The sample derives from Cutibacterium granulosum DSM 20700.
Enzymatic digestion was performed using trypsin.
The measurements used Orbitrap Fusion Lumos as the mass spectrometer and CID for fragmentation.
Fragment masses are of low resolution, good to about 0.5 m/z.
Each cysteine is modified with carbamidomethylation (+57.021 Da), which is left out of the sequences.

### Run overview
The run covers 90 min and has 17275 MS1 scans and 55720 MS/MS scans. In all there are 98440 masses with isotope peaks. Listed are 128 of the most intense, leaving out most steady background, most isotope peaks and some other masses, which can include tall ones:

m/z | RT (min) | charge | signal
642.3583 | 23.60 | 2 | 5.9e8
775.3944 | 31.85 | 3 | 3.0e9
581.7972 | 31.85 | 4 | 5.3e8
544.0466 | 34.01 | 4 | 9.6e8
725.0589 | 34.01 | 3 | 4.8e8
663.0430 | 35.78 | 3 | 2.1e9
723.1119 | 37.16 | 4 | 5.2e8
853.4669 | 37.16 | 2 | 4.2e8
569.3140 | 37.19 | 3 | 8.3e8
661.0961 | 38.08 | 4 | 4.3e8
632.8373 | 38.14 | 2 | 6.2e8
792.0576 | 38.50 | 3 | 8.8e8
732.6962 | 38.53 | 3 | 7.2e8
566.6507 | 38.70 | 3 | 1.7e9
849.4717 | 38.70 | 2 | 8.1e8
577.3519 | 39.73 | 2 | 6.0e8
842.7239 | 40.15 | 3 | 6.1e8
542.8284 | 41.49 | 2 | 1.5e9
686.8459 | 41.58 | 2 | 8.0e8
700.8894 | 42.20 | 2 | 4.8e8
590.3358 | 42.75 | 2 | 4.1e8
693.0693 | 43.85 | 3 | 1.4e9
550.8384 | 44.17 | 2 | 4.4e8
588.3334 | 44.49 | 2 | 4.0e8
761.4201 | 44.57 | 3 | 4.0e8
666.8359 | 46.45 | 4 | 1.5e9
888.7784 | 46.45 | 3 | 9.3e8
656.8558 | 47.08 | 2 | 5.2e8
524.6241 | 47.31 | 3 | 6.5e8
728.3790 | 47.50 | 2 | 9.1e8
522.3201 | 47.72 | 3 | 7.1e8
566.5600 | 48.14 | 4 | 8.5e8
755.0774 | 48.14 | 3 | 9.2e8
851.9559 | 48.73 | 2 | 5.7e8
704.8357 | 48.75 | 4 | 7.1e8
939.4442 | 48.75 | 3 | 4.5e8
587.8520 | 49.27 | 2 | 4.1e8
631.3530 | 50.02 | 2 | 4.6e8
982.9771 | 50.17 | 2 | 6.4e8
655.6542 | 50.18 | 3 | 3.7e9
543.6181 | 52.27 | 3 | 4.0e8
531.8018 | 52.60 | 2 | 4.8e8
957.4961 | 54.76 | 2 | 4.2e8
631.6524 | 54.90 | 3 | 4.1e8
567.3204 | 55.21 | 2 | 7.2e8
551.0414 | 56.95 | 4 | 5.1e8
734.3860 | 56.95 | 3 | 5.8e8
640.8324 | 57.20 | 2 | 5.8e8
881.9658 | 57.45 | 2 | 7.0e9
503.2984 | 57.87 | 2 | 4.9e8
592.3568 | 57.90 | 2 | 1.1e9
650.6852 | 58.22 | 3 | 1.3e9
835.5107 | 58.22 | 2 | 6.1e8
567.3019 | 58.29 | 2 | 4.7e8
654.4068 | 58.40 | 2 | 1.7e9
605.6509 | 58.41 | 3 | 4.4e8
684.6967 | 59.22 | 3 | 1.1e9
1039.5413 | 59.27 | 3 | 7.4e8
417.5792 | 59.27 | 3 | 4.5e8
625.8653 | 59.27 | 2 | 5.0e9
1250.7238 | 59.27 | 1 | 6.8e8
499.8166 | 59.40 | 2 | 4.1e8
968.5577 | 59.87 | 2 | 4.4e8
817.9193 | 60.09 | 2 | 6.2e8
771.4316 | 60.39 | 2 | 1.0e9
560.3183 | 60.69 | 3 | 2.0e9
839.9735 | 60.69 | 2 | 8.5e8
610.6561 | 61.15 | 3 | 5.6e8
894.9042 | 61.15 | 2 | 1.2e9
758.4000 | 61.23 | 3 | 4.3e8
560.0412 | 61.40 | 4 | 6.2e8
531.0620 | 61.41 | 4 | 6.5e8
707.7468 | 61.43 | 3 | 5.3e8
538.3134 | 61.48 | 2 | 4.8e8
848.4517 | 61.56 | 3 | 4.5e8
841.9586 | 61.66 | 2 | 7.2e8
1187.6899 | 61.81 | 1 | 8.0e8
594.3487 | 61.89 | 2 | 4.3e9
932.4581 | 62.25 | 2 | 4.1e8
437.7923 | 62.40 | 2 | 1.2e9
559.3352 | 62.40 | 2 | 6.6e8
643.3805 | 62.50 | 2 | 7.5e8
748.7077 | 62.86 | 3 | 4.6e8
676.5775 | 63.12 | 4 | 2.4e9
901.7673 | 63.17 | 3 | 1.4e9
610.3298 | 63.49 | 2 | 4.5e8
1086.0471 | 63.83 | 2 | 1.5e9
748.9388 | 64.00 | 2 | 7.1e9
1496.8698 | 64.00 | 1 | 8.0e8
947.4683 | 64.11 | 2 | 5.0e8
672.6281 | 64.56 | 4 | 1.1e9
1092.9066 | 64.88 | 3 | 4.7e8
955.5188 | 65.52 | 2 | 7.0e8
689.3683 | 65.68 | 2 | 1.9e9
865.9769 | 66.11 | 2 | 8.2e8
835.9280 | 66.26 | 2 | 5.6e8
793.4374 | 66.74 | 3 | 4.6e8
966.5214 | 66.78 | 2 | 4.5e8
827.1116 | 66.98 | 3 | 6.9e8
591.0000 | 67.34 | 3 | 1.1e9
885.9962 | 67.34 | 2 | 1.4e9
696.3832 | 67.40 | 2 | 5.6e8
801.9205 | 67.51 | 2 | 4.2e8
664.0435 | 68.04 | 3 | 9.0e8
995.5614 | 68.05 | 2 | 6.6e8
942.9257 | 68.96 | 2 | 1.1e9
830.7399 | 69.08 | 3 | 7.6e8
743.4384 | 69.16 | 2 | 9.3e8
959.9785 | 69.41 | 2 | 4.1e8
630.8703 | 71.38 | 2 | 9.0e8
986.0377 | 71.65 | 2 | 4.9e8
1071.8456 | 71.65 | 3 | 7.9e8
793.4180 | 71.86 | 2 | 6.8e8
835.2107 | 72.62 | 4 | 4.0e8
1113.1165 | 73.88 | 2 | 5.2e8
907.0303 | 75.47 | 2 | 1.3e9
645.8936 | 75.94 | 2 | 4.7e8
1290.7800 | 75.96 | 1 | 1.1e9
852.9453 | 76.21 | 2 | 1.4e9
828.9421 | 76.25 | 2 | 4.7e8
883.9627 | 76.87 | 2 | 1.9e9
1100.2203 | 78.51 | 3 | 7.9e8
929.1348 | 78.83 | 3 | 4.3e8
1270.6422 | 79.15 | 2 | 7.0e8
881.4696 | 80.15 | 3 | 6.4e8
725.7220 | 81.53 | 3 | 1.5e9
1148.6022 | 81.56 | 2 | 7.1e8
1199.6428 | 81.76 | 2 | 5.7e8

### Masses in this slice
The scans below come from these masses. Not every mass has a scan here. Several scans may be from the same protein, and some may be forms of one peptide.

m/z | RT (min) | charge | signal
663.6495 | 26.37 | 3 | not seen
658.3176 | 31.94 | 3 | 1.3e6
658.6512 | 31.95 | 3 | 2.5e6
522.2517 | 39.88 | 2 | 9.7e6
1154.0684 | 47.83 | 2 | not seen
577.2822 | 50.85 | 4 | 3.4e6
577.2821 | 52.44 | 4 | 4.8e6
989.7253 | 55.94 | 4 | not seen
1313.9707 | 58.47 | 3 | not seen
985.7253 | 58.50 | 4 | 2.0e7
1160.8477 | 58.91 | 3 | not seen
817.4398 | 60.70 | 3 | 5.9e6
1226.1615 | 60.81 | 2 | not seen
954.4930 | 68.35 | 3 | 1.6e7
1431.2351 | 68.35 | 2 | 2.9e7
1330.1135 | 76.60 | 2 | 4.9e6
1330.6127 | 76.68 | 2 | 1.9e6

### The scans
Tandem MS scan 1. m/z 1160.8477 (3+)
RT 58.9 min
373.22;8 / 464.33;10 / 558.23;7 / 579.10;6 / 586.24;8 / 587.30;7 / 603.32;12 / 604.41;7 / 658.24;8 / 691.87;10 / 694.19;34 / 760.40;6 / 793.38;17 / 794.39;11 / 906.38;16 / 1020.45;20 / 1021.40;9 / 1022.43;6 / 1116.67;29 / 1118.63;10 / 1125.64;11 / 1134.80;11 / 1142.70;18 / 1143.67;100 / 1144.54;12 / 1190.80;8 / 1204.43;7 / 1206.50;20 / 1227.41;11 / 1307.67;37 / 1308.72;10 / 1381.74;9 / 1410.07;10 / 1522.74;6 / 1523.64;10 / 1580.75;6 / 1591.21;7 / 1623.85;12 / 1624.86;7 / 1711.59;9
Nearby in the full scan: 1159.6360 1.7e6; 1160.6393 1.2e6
Peptide matches: {"GCGLSTPHIASAQTSADMATNTTWNLVDDCER as its M+1 isotope": "likely, 80%"}
Fragment matches: 464.33 (y3) | 558.23 (b6-H2O) | 579.10 (y4) | 694.19 (y5) | 793.38 (y6) | 794.39 (y6 13C) | 906.38 (y7) | 1020.45 (y8) | 1021.40 (y8 13C) | 1206.50 (y9) | 1307.67 (y10) | 1308.72 (y10 13C) | 1381.74 (b14) | 1522.74 (y12) | 1623.85 (y13) | 1624.86 (y13 13C) | 1711.59 (y31²⁺)

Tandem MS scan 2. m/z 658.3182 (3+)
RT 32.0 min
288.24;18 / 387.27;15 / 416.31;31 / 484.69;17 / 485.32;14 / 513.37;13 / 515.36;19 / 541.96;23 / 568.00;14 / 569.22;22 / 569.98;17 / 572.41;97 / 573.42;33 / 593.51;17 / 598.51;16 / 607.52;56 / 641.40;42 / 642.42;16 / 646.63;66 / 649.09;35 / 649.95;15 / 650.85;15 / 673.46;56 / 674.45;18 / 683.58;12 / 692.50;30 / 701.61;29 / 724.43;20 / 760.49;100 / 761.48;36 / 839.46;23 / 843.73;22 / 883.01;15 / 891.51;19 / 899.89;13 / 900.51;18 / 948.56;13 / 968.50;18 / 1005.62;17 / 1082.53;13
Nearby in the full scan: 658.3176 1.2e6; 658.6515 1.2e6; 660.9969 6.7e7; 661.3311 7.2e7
Peptide matches: {"LSNHCGGIEGGMSTGQVLR": "confident, 99%"}
Fragment matches: 288.24 (y2) | 387.27 (y3) | 484.69 (b9²⁺) | 513.37 (b10²⁺) | 515.36 (y4) | 541.96 (b11²⁺) | 568.00 (y11²⁺) | 572.41 (y5) | 573.42 (y5 13C) | 598.51 (b12-H2O²⁺) | 607.52 (b12²⁺) | 673.46 (y6) | 674.45 (y6 13C) | 692.50 (b14-H2O²⁺) | 701.61 (b14²⁺) | 760.49 (y7) | 839.46 (b8) | 843.73 (b17²⁺) | 891.51 (y8) | 899.89 (b18²⁺) | 948.56 (y9) | 968.50 (b9) | 1005.62 (y10) | 1082.53 (b11)

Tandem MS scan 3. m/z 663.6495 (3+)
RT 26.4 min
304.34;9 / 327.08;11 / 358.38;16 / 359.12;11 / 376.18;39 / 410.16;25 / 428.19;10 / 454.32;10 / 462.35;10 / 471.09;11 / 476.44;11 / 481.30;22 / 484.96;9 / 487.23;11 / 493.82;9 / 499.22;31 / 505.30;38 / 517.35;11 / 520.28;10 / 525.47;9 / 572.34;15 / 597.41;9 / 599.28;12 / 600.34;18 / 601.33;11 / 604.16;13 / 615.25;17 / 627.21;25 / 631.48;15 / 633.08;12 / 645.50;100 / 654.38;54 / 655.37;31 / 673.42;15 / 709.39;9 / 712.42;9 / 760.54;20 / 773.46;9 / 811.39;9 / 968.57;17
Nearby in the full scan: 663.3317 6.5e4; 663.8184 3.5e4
Relative to scan 2, the neutral mass is about 15.99 Da heavier. The peaks in common include scan 2's b9, b9²⁺, y5, y6 and y7. Shifted by that mass, divided by the ion's charge: scan 2's b12²⁺ to 615.25.
Peptide matches: {"LSNHCGGIEGGM(+15.99)STGQVLR": "probable, 90%"}
Fragment matches: 454.32 (y8²⁺) | 484.96 (b9²⁺) | 572.34 (y5) | 615.25 (b12²⁺) | 673.42 (y6) | 709.39 (b14²⁺ or b7-NH3) | 760.54 (y7) | 968.57 (b9)

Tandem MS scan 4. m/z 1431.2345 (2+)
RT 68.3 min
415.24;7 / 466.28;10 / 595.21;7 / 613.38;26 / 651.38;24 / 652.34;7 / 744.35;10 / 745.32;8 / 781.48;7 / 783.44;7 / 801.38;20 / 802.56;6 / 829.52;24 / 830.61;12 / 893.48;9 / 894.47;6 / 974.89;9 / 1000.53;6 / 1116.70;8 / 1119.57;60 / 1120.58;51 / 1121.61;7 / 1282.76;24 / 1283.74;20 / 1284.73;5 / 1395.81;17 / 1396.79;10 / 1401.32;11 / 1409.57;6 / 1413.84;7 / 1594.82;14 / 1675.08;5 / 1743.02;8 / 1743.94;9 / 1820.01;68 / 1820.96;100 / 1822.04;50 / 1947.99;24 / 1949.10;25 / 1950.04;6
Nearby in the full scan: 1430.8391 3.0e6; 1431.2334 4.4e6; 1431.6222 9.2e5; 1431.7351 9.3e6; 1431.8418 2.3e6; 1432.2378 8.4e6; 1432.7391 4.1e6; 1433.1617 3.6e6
Peptide matches: {"(+42.01)-TVATSELGIKPQAQLYPEIEPYDTR": "probable, 90%"}
Fragment matches: 415.24 (b4) | 613.38 (b6-H2O) | 651.38 (y5) | 652.34 (y5 13C) | 744.35 (b7) | 781.48 (b15-H2O²⁺) | 783.44 (b8-H2O) | 801.38 (b8) | 802.56 (b8 13C) | 893.48 (y7) | 894.47 (y7 13C) | 974.89 (y16²⁺) | 1119.57 (y9) | 1120.58 (y9 13C) | 1282.76 (y10) | 1283.74 (y10 13C) | 1395.81 (y11) | 1396.79 (y11 13C) | 1594.82 (y13) | 1743.02 (b16) | 1743.94 (b16 13C) | 1820.01 (y15) | 1947.99 (y16) | 1949.10 (y16 13C)

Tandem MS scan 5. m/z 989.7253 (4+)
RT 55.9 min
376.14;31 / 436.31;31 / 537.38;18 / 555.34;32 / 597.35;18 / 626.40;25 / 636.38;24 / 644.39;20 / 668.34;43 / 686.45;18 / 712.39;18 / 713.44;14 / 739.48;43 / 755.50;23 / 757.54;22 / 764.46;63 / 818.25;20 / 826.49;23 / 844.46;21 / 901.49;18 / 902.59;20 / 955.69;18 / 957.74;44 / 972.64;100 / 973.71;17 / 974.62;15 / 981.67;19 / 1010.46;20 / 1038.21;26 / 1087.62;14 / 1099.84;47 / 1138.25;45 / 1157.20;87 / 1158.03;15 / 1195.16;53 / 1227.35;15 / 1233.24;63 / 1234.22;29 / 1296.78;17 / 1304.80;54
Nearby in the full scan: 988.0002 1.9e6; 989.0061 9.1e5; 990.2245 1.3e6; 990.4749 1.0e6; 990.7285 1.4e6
Peptide matches: {"M(+15.99)LDLGDGQQIYVEQCGNPEGKPVIFLHGGPGGGGGTER": "probable, 90%"}
Fragment matches: 376.14 (b3) | 844.46 (y10) | 901.49 (y11) | 1010.46 (y21²⁺) | 1087.62 (b10)

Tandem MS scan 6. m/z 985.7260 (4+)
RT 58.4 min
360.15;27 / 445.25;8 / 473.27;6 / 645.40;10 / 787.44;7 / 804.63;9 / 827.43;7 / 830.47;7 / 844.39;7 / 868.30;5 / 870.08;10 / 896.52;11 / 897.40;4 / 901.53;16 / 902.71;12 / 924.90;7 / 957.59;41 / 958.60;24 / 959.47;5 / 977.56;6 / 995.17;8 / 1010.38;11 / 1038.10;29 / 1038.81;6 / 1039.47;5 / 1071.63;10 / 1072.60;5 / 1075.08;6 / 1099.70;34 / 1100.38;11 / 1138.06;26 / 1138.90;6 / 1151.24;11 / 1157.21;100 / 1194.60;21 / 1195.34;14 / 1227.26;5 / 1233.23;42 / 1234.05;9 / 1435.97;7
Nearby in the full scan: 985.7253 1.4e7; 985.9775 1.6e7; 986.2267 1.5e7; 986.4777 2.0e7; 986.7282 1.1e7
Relative to scan 5, this peptide measures about 16.00 Da lighter. The peaks in common include scan 5's y10, y11 and y21²⁺. Moved by the same mass: that scan's b3 to 360.15, b10 to 1071.63.
Peptide matches: {"MLDLGDGQQIYVEQCGNPEGKPVIFLHGGPGGGGGTER": "probable, 90%"}
Fragment matches: 360.15 (b3) | 473.27 (b4) | 645.40 (b6) | 787.44 (y9) | 804.63 (y17²⁺) | 827.43 (y10-NH3) | 830.47 (b8) | 844.39 (y10) | 870.08 (y26³⁺) | 901.53 (y11) | 957.59 (y28³⁺) | 995.17 (y29³⁺) | 1010.38 (y21²⁺) | 1071.63 (b10) | 1072.60 (b10 13C) | 1099.70 (y32³⁺) | 1194.60 (y35³⁺)

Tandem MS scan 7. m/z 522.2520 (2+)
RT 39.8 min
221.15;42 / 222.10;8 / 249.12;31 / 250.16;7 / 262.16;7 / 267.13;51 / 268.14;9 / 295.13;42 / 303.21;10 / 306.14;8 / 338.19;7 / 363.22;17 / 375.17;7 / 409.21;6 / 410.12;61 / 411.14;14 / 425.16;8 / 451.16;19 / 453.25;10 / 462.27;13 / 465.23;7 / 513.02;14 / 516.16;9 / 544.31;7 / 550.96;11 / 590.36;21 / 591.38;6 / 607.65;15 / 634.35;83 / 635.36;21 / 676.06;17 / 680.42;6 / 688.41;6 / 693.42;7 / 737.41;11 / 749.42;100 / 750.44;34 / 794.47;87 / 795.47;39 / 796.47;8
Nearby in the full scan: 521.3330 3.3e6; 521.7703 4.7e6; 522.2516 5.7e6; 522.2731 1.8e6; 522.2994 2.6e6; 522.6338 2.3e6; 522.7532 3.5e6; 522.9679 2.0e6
Peptide matches: {"FFDPQAYR": "confident, 98%"}
Fragment matches: 267.13 (a2) | 295.13 (b2) | 338.19 (y2) | 375.17 (y6²⁺) | 409.21 (y3) | 410.12 (b3) | 411.14 (b3 13C) | 634.35 (y5) | 688.41 (b6-H2O) | 749.42 (y6) | 750.44 (y6 13C)

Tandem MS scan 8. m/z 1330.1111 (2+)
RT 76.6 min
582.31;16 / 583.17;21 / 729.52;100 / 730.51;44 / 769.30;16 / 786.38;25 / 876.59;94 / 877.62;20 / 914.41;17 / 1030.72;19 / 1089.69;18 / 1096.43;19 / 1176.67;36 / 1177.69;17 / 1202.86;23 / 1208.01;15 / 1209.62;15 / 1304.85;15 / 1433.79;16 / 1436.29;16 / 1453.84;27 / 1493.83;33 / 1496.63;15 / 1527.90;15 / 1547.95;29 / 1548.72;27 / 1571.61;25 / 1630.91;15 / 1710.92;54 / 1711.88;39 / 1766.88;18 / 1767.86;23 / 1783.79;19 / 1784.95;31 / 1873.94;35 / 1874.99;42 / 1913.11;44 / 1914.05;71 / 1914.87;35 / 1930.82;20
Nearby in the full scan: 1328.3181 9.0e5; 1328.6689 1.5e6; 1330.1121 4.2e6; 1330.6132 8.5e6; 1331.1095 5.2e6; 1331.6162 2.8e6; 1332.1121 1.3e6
Peptide matches: {"QNELDWYYNEGASNVFPDLWAK": "probable, 90%"}
Fragment matches: 582.31 (b5-H2O) | 583.17 (b5-NH3) | 729.52 (y6) | 730.51 (y6 13C) | 769.30 (b6-NH3) | 786.38 (b6) | 876.59 (y7) | 877.62 (y7 13C) | 1030.72 (y17²⁺) | 1089.69 (y9) | 1176.67 (y10) | 1177.69 (y10 13C) | 1304.85 (y12) | 1433.79 (y13) | 1547.95 (y14) | 1710.92 (y15) | 1711.88 (y15 13C) | 1766.88 (b15-NH3) | 1767.86 (b15-NH3 13C) | 1783.79 (b15) | 1873.94 (y16) | 1874.99 (y16 13C) | 1930.82 (b16)

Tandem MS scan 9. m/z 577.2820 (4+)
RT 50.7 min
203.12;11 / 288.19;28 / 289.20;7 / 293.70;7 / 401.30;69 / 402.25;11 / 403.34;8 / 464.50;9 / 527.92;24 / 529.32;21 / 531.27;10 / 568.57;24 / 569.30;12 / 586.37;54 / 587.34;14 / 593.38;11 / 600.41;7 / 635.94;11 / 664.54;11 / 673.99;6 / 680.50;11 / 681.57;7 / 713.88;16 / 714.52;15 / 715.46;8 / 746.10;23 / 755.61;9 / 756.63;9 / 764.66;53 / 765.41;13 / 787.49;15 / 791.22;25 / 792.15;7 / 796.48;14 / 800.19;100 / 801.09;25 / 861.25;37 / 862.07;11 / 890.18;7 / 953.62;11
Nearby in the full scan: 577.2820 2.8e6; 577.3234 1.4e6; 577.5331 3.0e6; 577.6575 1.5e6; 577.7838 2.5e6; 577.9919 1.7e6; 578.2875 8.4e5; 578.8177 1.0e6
Peptide matches: {"IEN(+0.98)HYFVNHGFMTEGQLIR": "possible, 55%", "IENHYFVN(+0.98)HGFMTEGQLIR": "unlikely, 25%"}
Fragment matches for the first candidate: 288.19 (y2) | 293.70 (y5²⁺) | 401.30 (y3) | 402.25 (y3 13C) | 529.32 (y4) | 569.30 (y5-NH3 or b9-H2O²⁺) | 586.37 (y5) | 587.34 (y5 13C) | 593.38 (b15³⁺) | 635.94 (y11-H2O²⁺ or b16³⁺) | 673.99 (b17³⁺) | 680.50 (b11²⁺) | 746.10 (b12²⁺) | 787.49 (b13-H2O²⁺ or b6-H2O) | 796.48 (b13²⁺) | 861.25 (b14²⁺) | 953.62 (b16²⁺)

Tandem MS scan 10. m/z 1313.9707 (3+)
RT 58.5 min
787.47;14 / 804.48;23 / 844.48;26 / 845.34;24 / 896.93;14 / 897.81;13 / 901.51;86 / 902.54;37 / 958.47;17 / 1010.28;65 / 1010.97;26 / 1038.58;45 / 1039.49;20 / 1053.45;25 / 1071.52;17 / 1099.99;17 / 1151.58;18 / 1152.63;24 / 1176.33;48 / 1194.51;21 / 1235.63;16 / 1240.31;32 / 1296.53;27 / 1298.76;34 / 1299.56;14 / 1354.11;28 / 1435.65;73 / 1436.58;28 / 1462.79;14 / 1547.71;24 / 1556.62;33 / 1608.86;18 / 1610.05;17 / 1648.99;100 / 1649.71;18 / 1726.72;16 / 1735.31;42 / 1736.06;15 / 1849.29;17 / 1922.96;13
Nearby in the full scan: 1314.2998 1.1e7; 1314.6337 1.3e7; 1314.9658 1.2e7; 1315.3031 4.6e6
The same neutral mass as scan 6, at another charge and at about the same time. The peaks in common include that scan's b10, y9, y10, y11, y17²⁺, y21²⁺ and y35³⁺.
Peptide matches: {"MLDLGDGQQIYVEQCGNPEGKPVIFLHGGPGGGGGTER": "probable, 90%"}
Fragment matches: 787.47 (y9) | 804.48 (y17²⁺) | 844.48 (y10) | 896.93 (y19²⁺ or y27-H2O³⁺) | 901.51 (y11) | 902.54 (y11 13C) | 958.47 (b9) | 1010.28 (y21²⁺) | 1038.58 (y12) | 1039.49 (y12 13C) | 1053.45 (b10-H2O) | 1071.52 (b10) | 1151.58 (y13) | 1194.51 (y35³⁺) | 1298.76 (y14) | 1354.11 (y27²⁺) | 1435.65 (y28²⁺) | 1462.79 (b13) | 1736.06 (y18)

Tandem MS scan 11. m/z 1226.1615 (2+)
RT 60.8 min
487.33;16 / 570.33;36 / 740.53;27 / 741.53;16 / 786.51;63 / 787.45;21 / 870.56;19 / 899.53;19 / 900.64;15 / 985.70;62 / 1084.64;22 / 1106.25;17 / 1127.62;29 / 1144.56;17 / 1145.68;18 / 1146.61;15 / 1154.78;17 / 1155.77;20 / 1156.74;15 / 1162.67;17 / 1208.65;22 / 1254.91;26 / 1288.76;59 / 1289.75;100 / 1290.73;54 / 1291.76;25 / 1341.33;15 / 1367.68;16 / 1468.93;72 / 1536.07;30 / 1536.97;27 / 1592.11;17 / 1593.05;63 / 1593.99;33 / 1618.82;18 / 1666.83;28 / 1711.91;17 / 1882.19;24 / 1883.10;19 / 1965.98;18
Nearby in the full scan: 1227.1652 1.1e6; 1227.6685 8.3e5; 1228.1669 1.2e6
Peptide matches: {"YLTAGESHGPALVATIEGLPAQ(+0.98)VR": "unlikely, 35%", "YLTAGESHGPALVATIEGLPAQVR as its M+1 isotope": "unlikely, 25%"}
Fragment matches for the first candidate: 741.53 (y7) | 870.56 (y8) | 899.53 (b9-NH3) | 985.70 (a10) | 1084.64 (b11 or y10) | 1155.77 (y11) | 1156.74 (y11 13C) | 1254.91 (y12) | 1367.68 (b14) | 1468.93 (b15) | 1536.07 (y15) | 1536.97 (y15 13C) | 1593.05 (y16) | 1593.99 (y16 13C)

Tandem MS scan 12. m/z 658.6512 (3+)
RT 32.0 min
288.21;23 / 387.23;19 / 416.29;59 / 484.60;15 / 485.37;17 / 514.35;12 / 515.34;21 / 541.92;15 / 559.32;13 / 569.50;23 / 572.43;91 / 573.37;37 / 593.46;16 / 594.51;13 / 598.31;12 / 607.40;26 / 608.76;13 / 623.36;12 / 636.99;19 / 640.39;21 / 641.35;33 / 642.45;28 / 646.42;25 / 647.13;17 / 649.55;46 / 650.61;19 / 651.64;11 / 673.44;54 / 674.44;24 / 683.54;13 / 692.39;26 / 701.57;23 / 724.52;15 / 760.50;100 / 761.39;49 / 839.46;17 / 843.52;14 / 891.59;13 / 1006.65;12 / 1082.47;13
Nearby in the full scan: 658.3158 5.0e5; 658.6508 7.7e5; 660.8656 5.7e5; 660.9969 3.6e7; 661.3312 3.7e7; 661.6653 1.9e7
Peptide matches: {"LSNHCGGIEGGMSTGQVLR as its M+1 isotope": "confident, 99%"}
Fragment matches: 288.21 (y2) | 387.23 (y3) | 484.60 (b9²⁺) | 515.34 (y4) | 541.92 (b11²⁺) | 572.43 (y5) | 573.37 (y5 13C) | 598.31 (b12-H2O²⁺) | 607.40 (b12²⁺) | 641.35 (a6) | 673.44 (y6) | 674.44 (y6 13C) | 692.39 (b14-H2O²⁺) | 701.57 (b14²⁺) | 760.50 (y7) | 839.46 (b8) | 843.52 (b17²⁺) | 891.59 (y8) | 1082.47 (b11)

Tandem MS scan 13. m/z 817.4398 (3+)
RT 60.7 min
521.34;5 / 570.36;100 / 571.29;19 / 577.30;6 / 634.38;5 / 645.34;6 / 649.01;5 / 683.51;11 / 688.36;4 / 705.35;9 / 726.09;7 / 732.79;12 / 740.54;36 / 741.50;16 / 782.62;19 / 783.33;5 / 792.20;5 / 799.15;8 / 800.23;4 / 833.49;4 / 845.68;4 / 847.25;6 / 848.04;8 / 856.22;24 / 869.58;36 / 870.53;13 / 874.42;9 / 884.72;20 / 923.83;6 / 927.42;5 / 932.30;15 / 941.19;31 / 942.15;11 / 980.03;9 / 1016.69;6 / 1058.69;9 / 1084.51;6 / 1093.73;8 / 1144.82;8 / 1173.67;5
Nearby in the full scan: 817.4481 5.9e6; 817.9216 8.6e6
Peptide matches: {"YLTAGESHGPALVATIEGLPAQVR": "probable, 90%"}
Fragment matches: 570.36 (y5) | 571.29 (y5 13C) | 683.51 (y6) | 705.35 (b7-NH3) | 740.54 (y7) | 741.50 (y7 13C) | 782.62 (b16-H2O²⁺) | 856.22 (b17²⁺ or y17-H2O²⁺) | 869.58 (y8) | 870.53 (y8 13C) | 884.72 (b18²⁺) | 932.30 (b19-H2O²⁺) | 941.19 (b19²⁺) | 1084.51 (b11)

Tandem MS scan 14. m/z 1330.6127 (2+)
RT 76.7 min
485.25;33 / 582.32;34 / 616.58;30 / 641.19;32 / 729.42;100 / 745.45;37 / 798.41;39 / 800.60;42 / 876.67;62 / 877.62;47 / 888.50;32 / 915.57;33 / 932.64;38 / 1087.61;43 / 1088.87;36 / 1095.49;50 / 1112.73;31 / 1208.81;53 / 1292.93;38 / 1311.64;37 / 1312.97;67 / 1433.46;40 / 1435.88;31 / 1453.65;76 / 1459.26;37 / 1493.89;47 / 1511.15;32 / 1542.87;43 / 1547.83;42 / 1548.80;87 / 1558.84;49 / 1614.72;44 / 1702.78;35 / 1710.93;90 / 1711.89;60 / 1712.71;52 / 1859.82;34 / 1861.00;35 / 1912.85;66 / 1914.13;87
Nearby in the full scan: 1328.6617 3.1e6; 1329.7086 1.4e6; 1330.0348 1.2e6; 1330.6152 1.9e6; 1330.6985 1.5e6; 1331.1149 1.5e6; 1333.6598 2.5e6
Peptide matches: {"QNELDWYYNEGASNVFPDLWAK as its M+1 isotope": "probable, 90%"}
Fragment matches: 485.25 (b4) | 582.32 (b5-H2O) | 729.42 (y6) | 876.67 (y7) | 1095.49 (b8-NH3) | 1547.83 (y14) | 1710.93 (y15) | 1711.89 (y15 13C) | 1912.85 (b16-H2O)

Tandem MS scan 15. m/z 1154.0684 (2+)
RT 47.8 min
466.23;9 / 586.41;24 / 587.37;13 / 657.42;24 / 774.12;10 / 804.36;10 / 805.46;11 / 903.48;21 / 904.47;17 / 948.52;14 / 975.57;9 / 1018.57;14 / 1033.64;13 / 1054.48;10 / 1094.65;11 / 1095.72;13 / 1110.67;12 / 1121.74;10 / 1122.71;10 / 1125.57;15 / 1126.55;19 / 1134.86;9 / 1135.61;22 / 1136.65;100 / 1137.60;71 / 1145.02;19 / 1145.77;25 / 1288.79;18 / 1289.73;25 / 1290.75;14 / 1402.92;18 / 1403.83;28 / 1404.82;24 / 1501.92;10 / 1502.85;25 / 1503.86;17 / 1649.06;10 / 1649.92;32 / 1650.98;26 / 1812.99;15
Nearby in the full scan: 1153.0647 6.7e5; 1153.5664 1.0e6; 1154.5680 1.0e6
Peptide matches: {"IENHYFVN(+0.98)HGFMTEGQLIR as its M+1 isotope": "possible, 50%", "IENHYFVNHGFMTEGQ(+0.98)LIR as its M+1 isotope": "unlikely, 30%", "IENHYFVNHGFMTEGQLIR as its M+2 isotope": "unlikely, 5%"}
Fragment matches for the first candidate: 586.41 (y5) | 657.42 (b5) | 804.36 (b6) | 903.48 (b7) | 975.57 (y16²⁺) | 1018.57 (b8) | 1094.65 (y9) | 1288.79 (y11) | 1403.83 (y12) | 1404.82 (y12 13C) | 1502.85 (y13) | 1503.86 (y13 13C) | 1649.92 (y14) | 1650.98 (y14 13C) | 1812.99 (y15)

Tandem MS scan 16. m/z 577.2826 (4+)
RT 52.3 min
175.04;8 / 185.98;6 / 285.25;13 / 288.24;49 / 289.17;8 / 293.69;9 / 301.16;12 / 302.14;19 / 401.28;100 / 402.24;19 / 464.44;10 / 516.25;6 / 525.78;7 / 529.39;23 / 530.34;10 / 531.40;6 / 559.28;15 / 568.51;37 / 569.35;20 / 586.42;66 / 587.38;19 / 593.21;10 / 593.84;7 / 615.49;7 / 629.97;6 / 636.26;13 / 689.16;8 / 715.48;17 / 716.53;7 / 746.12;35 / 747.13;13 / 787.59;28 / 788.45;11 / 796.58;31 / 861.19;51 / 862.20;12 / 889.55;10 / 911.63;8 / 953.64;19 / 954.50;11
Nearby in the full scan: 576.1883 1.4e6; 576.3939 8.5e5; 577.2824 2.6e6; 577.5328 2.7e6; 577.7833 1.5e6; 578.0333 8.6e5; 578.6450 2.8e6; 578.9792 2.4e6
Peptide matches: {"IENHYFVN(+0.98)HGFMTEGQLIR": "possible, 45%", "IEN(+0.98)HYFVNHGFMTEGQLIR": "possible, 45%"}
Fragment matches for the first candidate: 175.04 (y1) | 288.24 (y2) | 293.69 (y5²⁺) | 401.28 (y3) | 402.24 (y3 13C) | 529.39 (y4) | 530.34 (y4 13C) | 586.42 (y5) | 587.38 (y5 13C) | 715.48 (y6) | 716.53 (y6 13C) | 746.12 (b12²⁺) | 787.59 (b13-H2O²⁺) | 796.58 (b13²⁺) | 861.19 (b14²⁺) | 889.55 (b15²⁺) | 953.64 (b16²⁺)

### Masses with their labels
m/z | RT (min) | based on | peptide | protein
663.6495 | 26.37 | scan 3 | LSNHCGGIEGGM(+15.99)STGQVLR | aroC
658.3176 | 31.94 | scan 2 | LSNHCGGIEGGMSTGQVLR | aroC
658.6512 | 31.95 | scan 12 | LSNHCGGIEGGMSTGQVLR as its M+1 isotope | aroC
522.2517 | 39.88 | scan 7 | FFDPQAYR | Proline iminopeptidase (A0A9X5R121)
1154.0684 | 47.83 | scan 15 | IENHYFVN(+0.98)HGFMTEGQLIR as its M+1 isotope (uncertain) | Proline iminopeptidase (A0A9X5R121)
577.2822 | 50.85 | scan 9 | IEN(+0.98)HYFVNHGFMTEGQLIR (uncertain) | Proline iminopeptidase (A0A9X5R121), if the peptide is right
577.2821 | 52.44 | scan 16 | IENHYFVN(+0.98)HGFMTEGQLIR (site uncertain) | Proline iminopeptidase (A0A9X5R121)
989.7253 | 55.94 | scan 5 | M(+15.99)LDLGDGQQIYVEQCGNPEGKPVIFLHGGPGGGGGTER | Proline iminopeptidase (A0A9X5R121)
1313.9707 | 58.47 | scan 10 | MLDLGDGQQIYVEQCGNPEGKPVIFLHGGPGGGGGTER | Proline iminopeptidase (A0A9X5R121)
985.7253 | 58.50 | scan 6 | MLDLGDGQQIYVEQCGNPEGKPVIFLHGGPGGGGGTER | Proline iminopeptidase (A0A9X5R121)
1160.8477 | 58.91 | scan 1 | GCGLSTPHIASAQTSADMATNTTWNLVDDCER as its M+1 isotope (uncertain) | Proline iminopeptidase (A0A9X5R121), if the peptide is right
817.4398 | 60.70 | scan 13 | YLTAGESHGPALVATIEGLPAQVR | aroC
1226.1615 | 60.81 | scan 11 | YLTAGESHGPALVATIEGLPAQ(+0.98)VR (only a guess) | aroC, if the peptide is right
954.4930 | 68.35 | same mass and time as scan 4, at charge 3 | (+42.01)-TVATSELGIKPQAQLYPEIEPYDTR | Proline iminopeptidase (A0A9X5R121)
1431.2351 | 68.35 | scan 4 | (+42.01)-TVATSELGIKPQAQLYPEIEPYDTR | Proline iminopeptidase (A0A9X5R121)
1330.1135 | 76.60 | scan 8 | QNELDWYYNEGASNVFPDLWAK | Proline iminopeptidase (A0A9X5R121)
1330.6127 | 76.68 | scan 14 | QNELDWYYNEGASNVFPDLWAK as its M+1 isotope | Proline iminopeptidase (A0A9X5R121)

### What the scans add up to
- Scans 2, 3, 12 and 13: 2 peptides of Chorismate synthase (aroC, U1FFX5). These scans cover residues 4-27 and 297-315 of its 404 residues. Scan 11 may belong here too.
- Scans 4, 5, 6, 7, 8, 10, 14, 15 and 16: 5 peptides of Proline iminopeptidase (L860_05090, A0A9X5R121). These scans cover residues 2-64, 67-74, 159-180 and 251-269 of its 335 residues. Scans 1 and 9 may belong here too.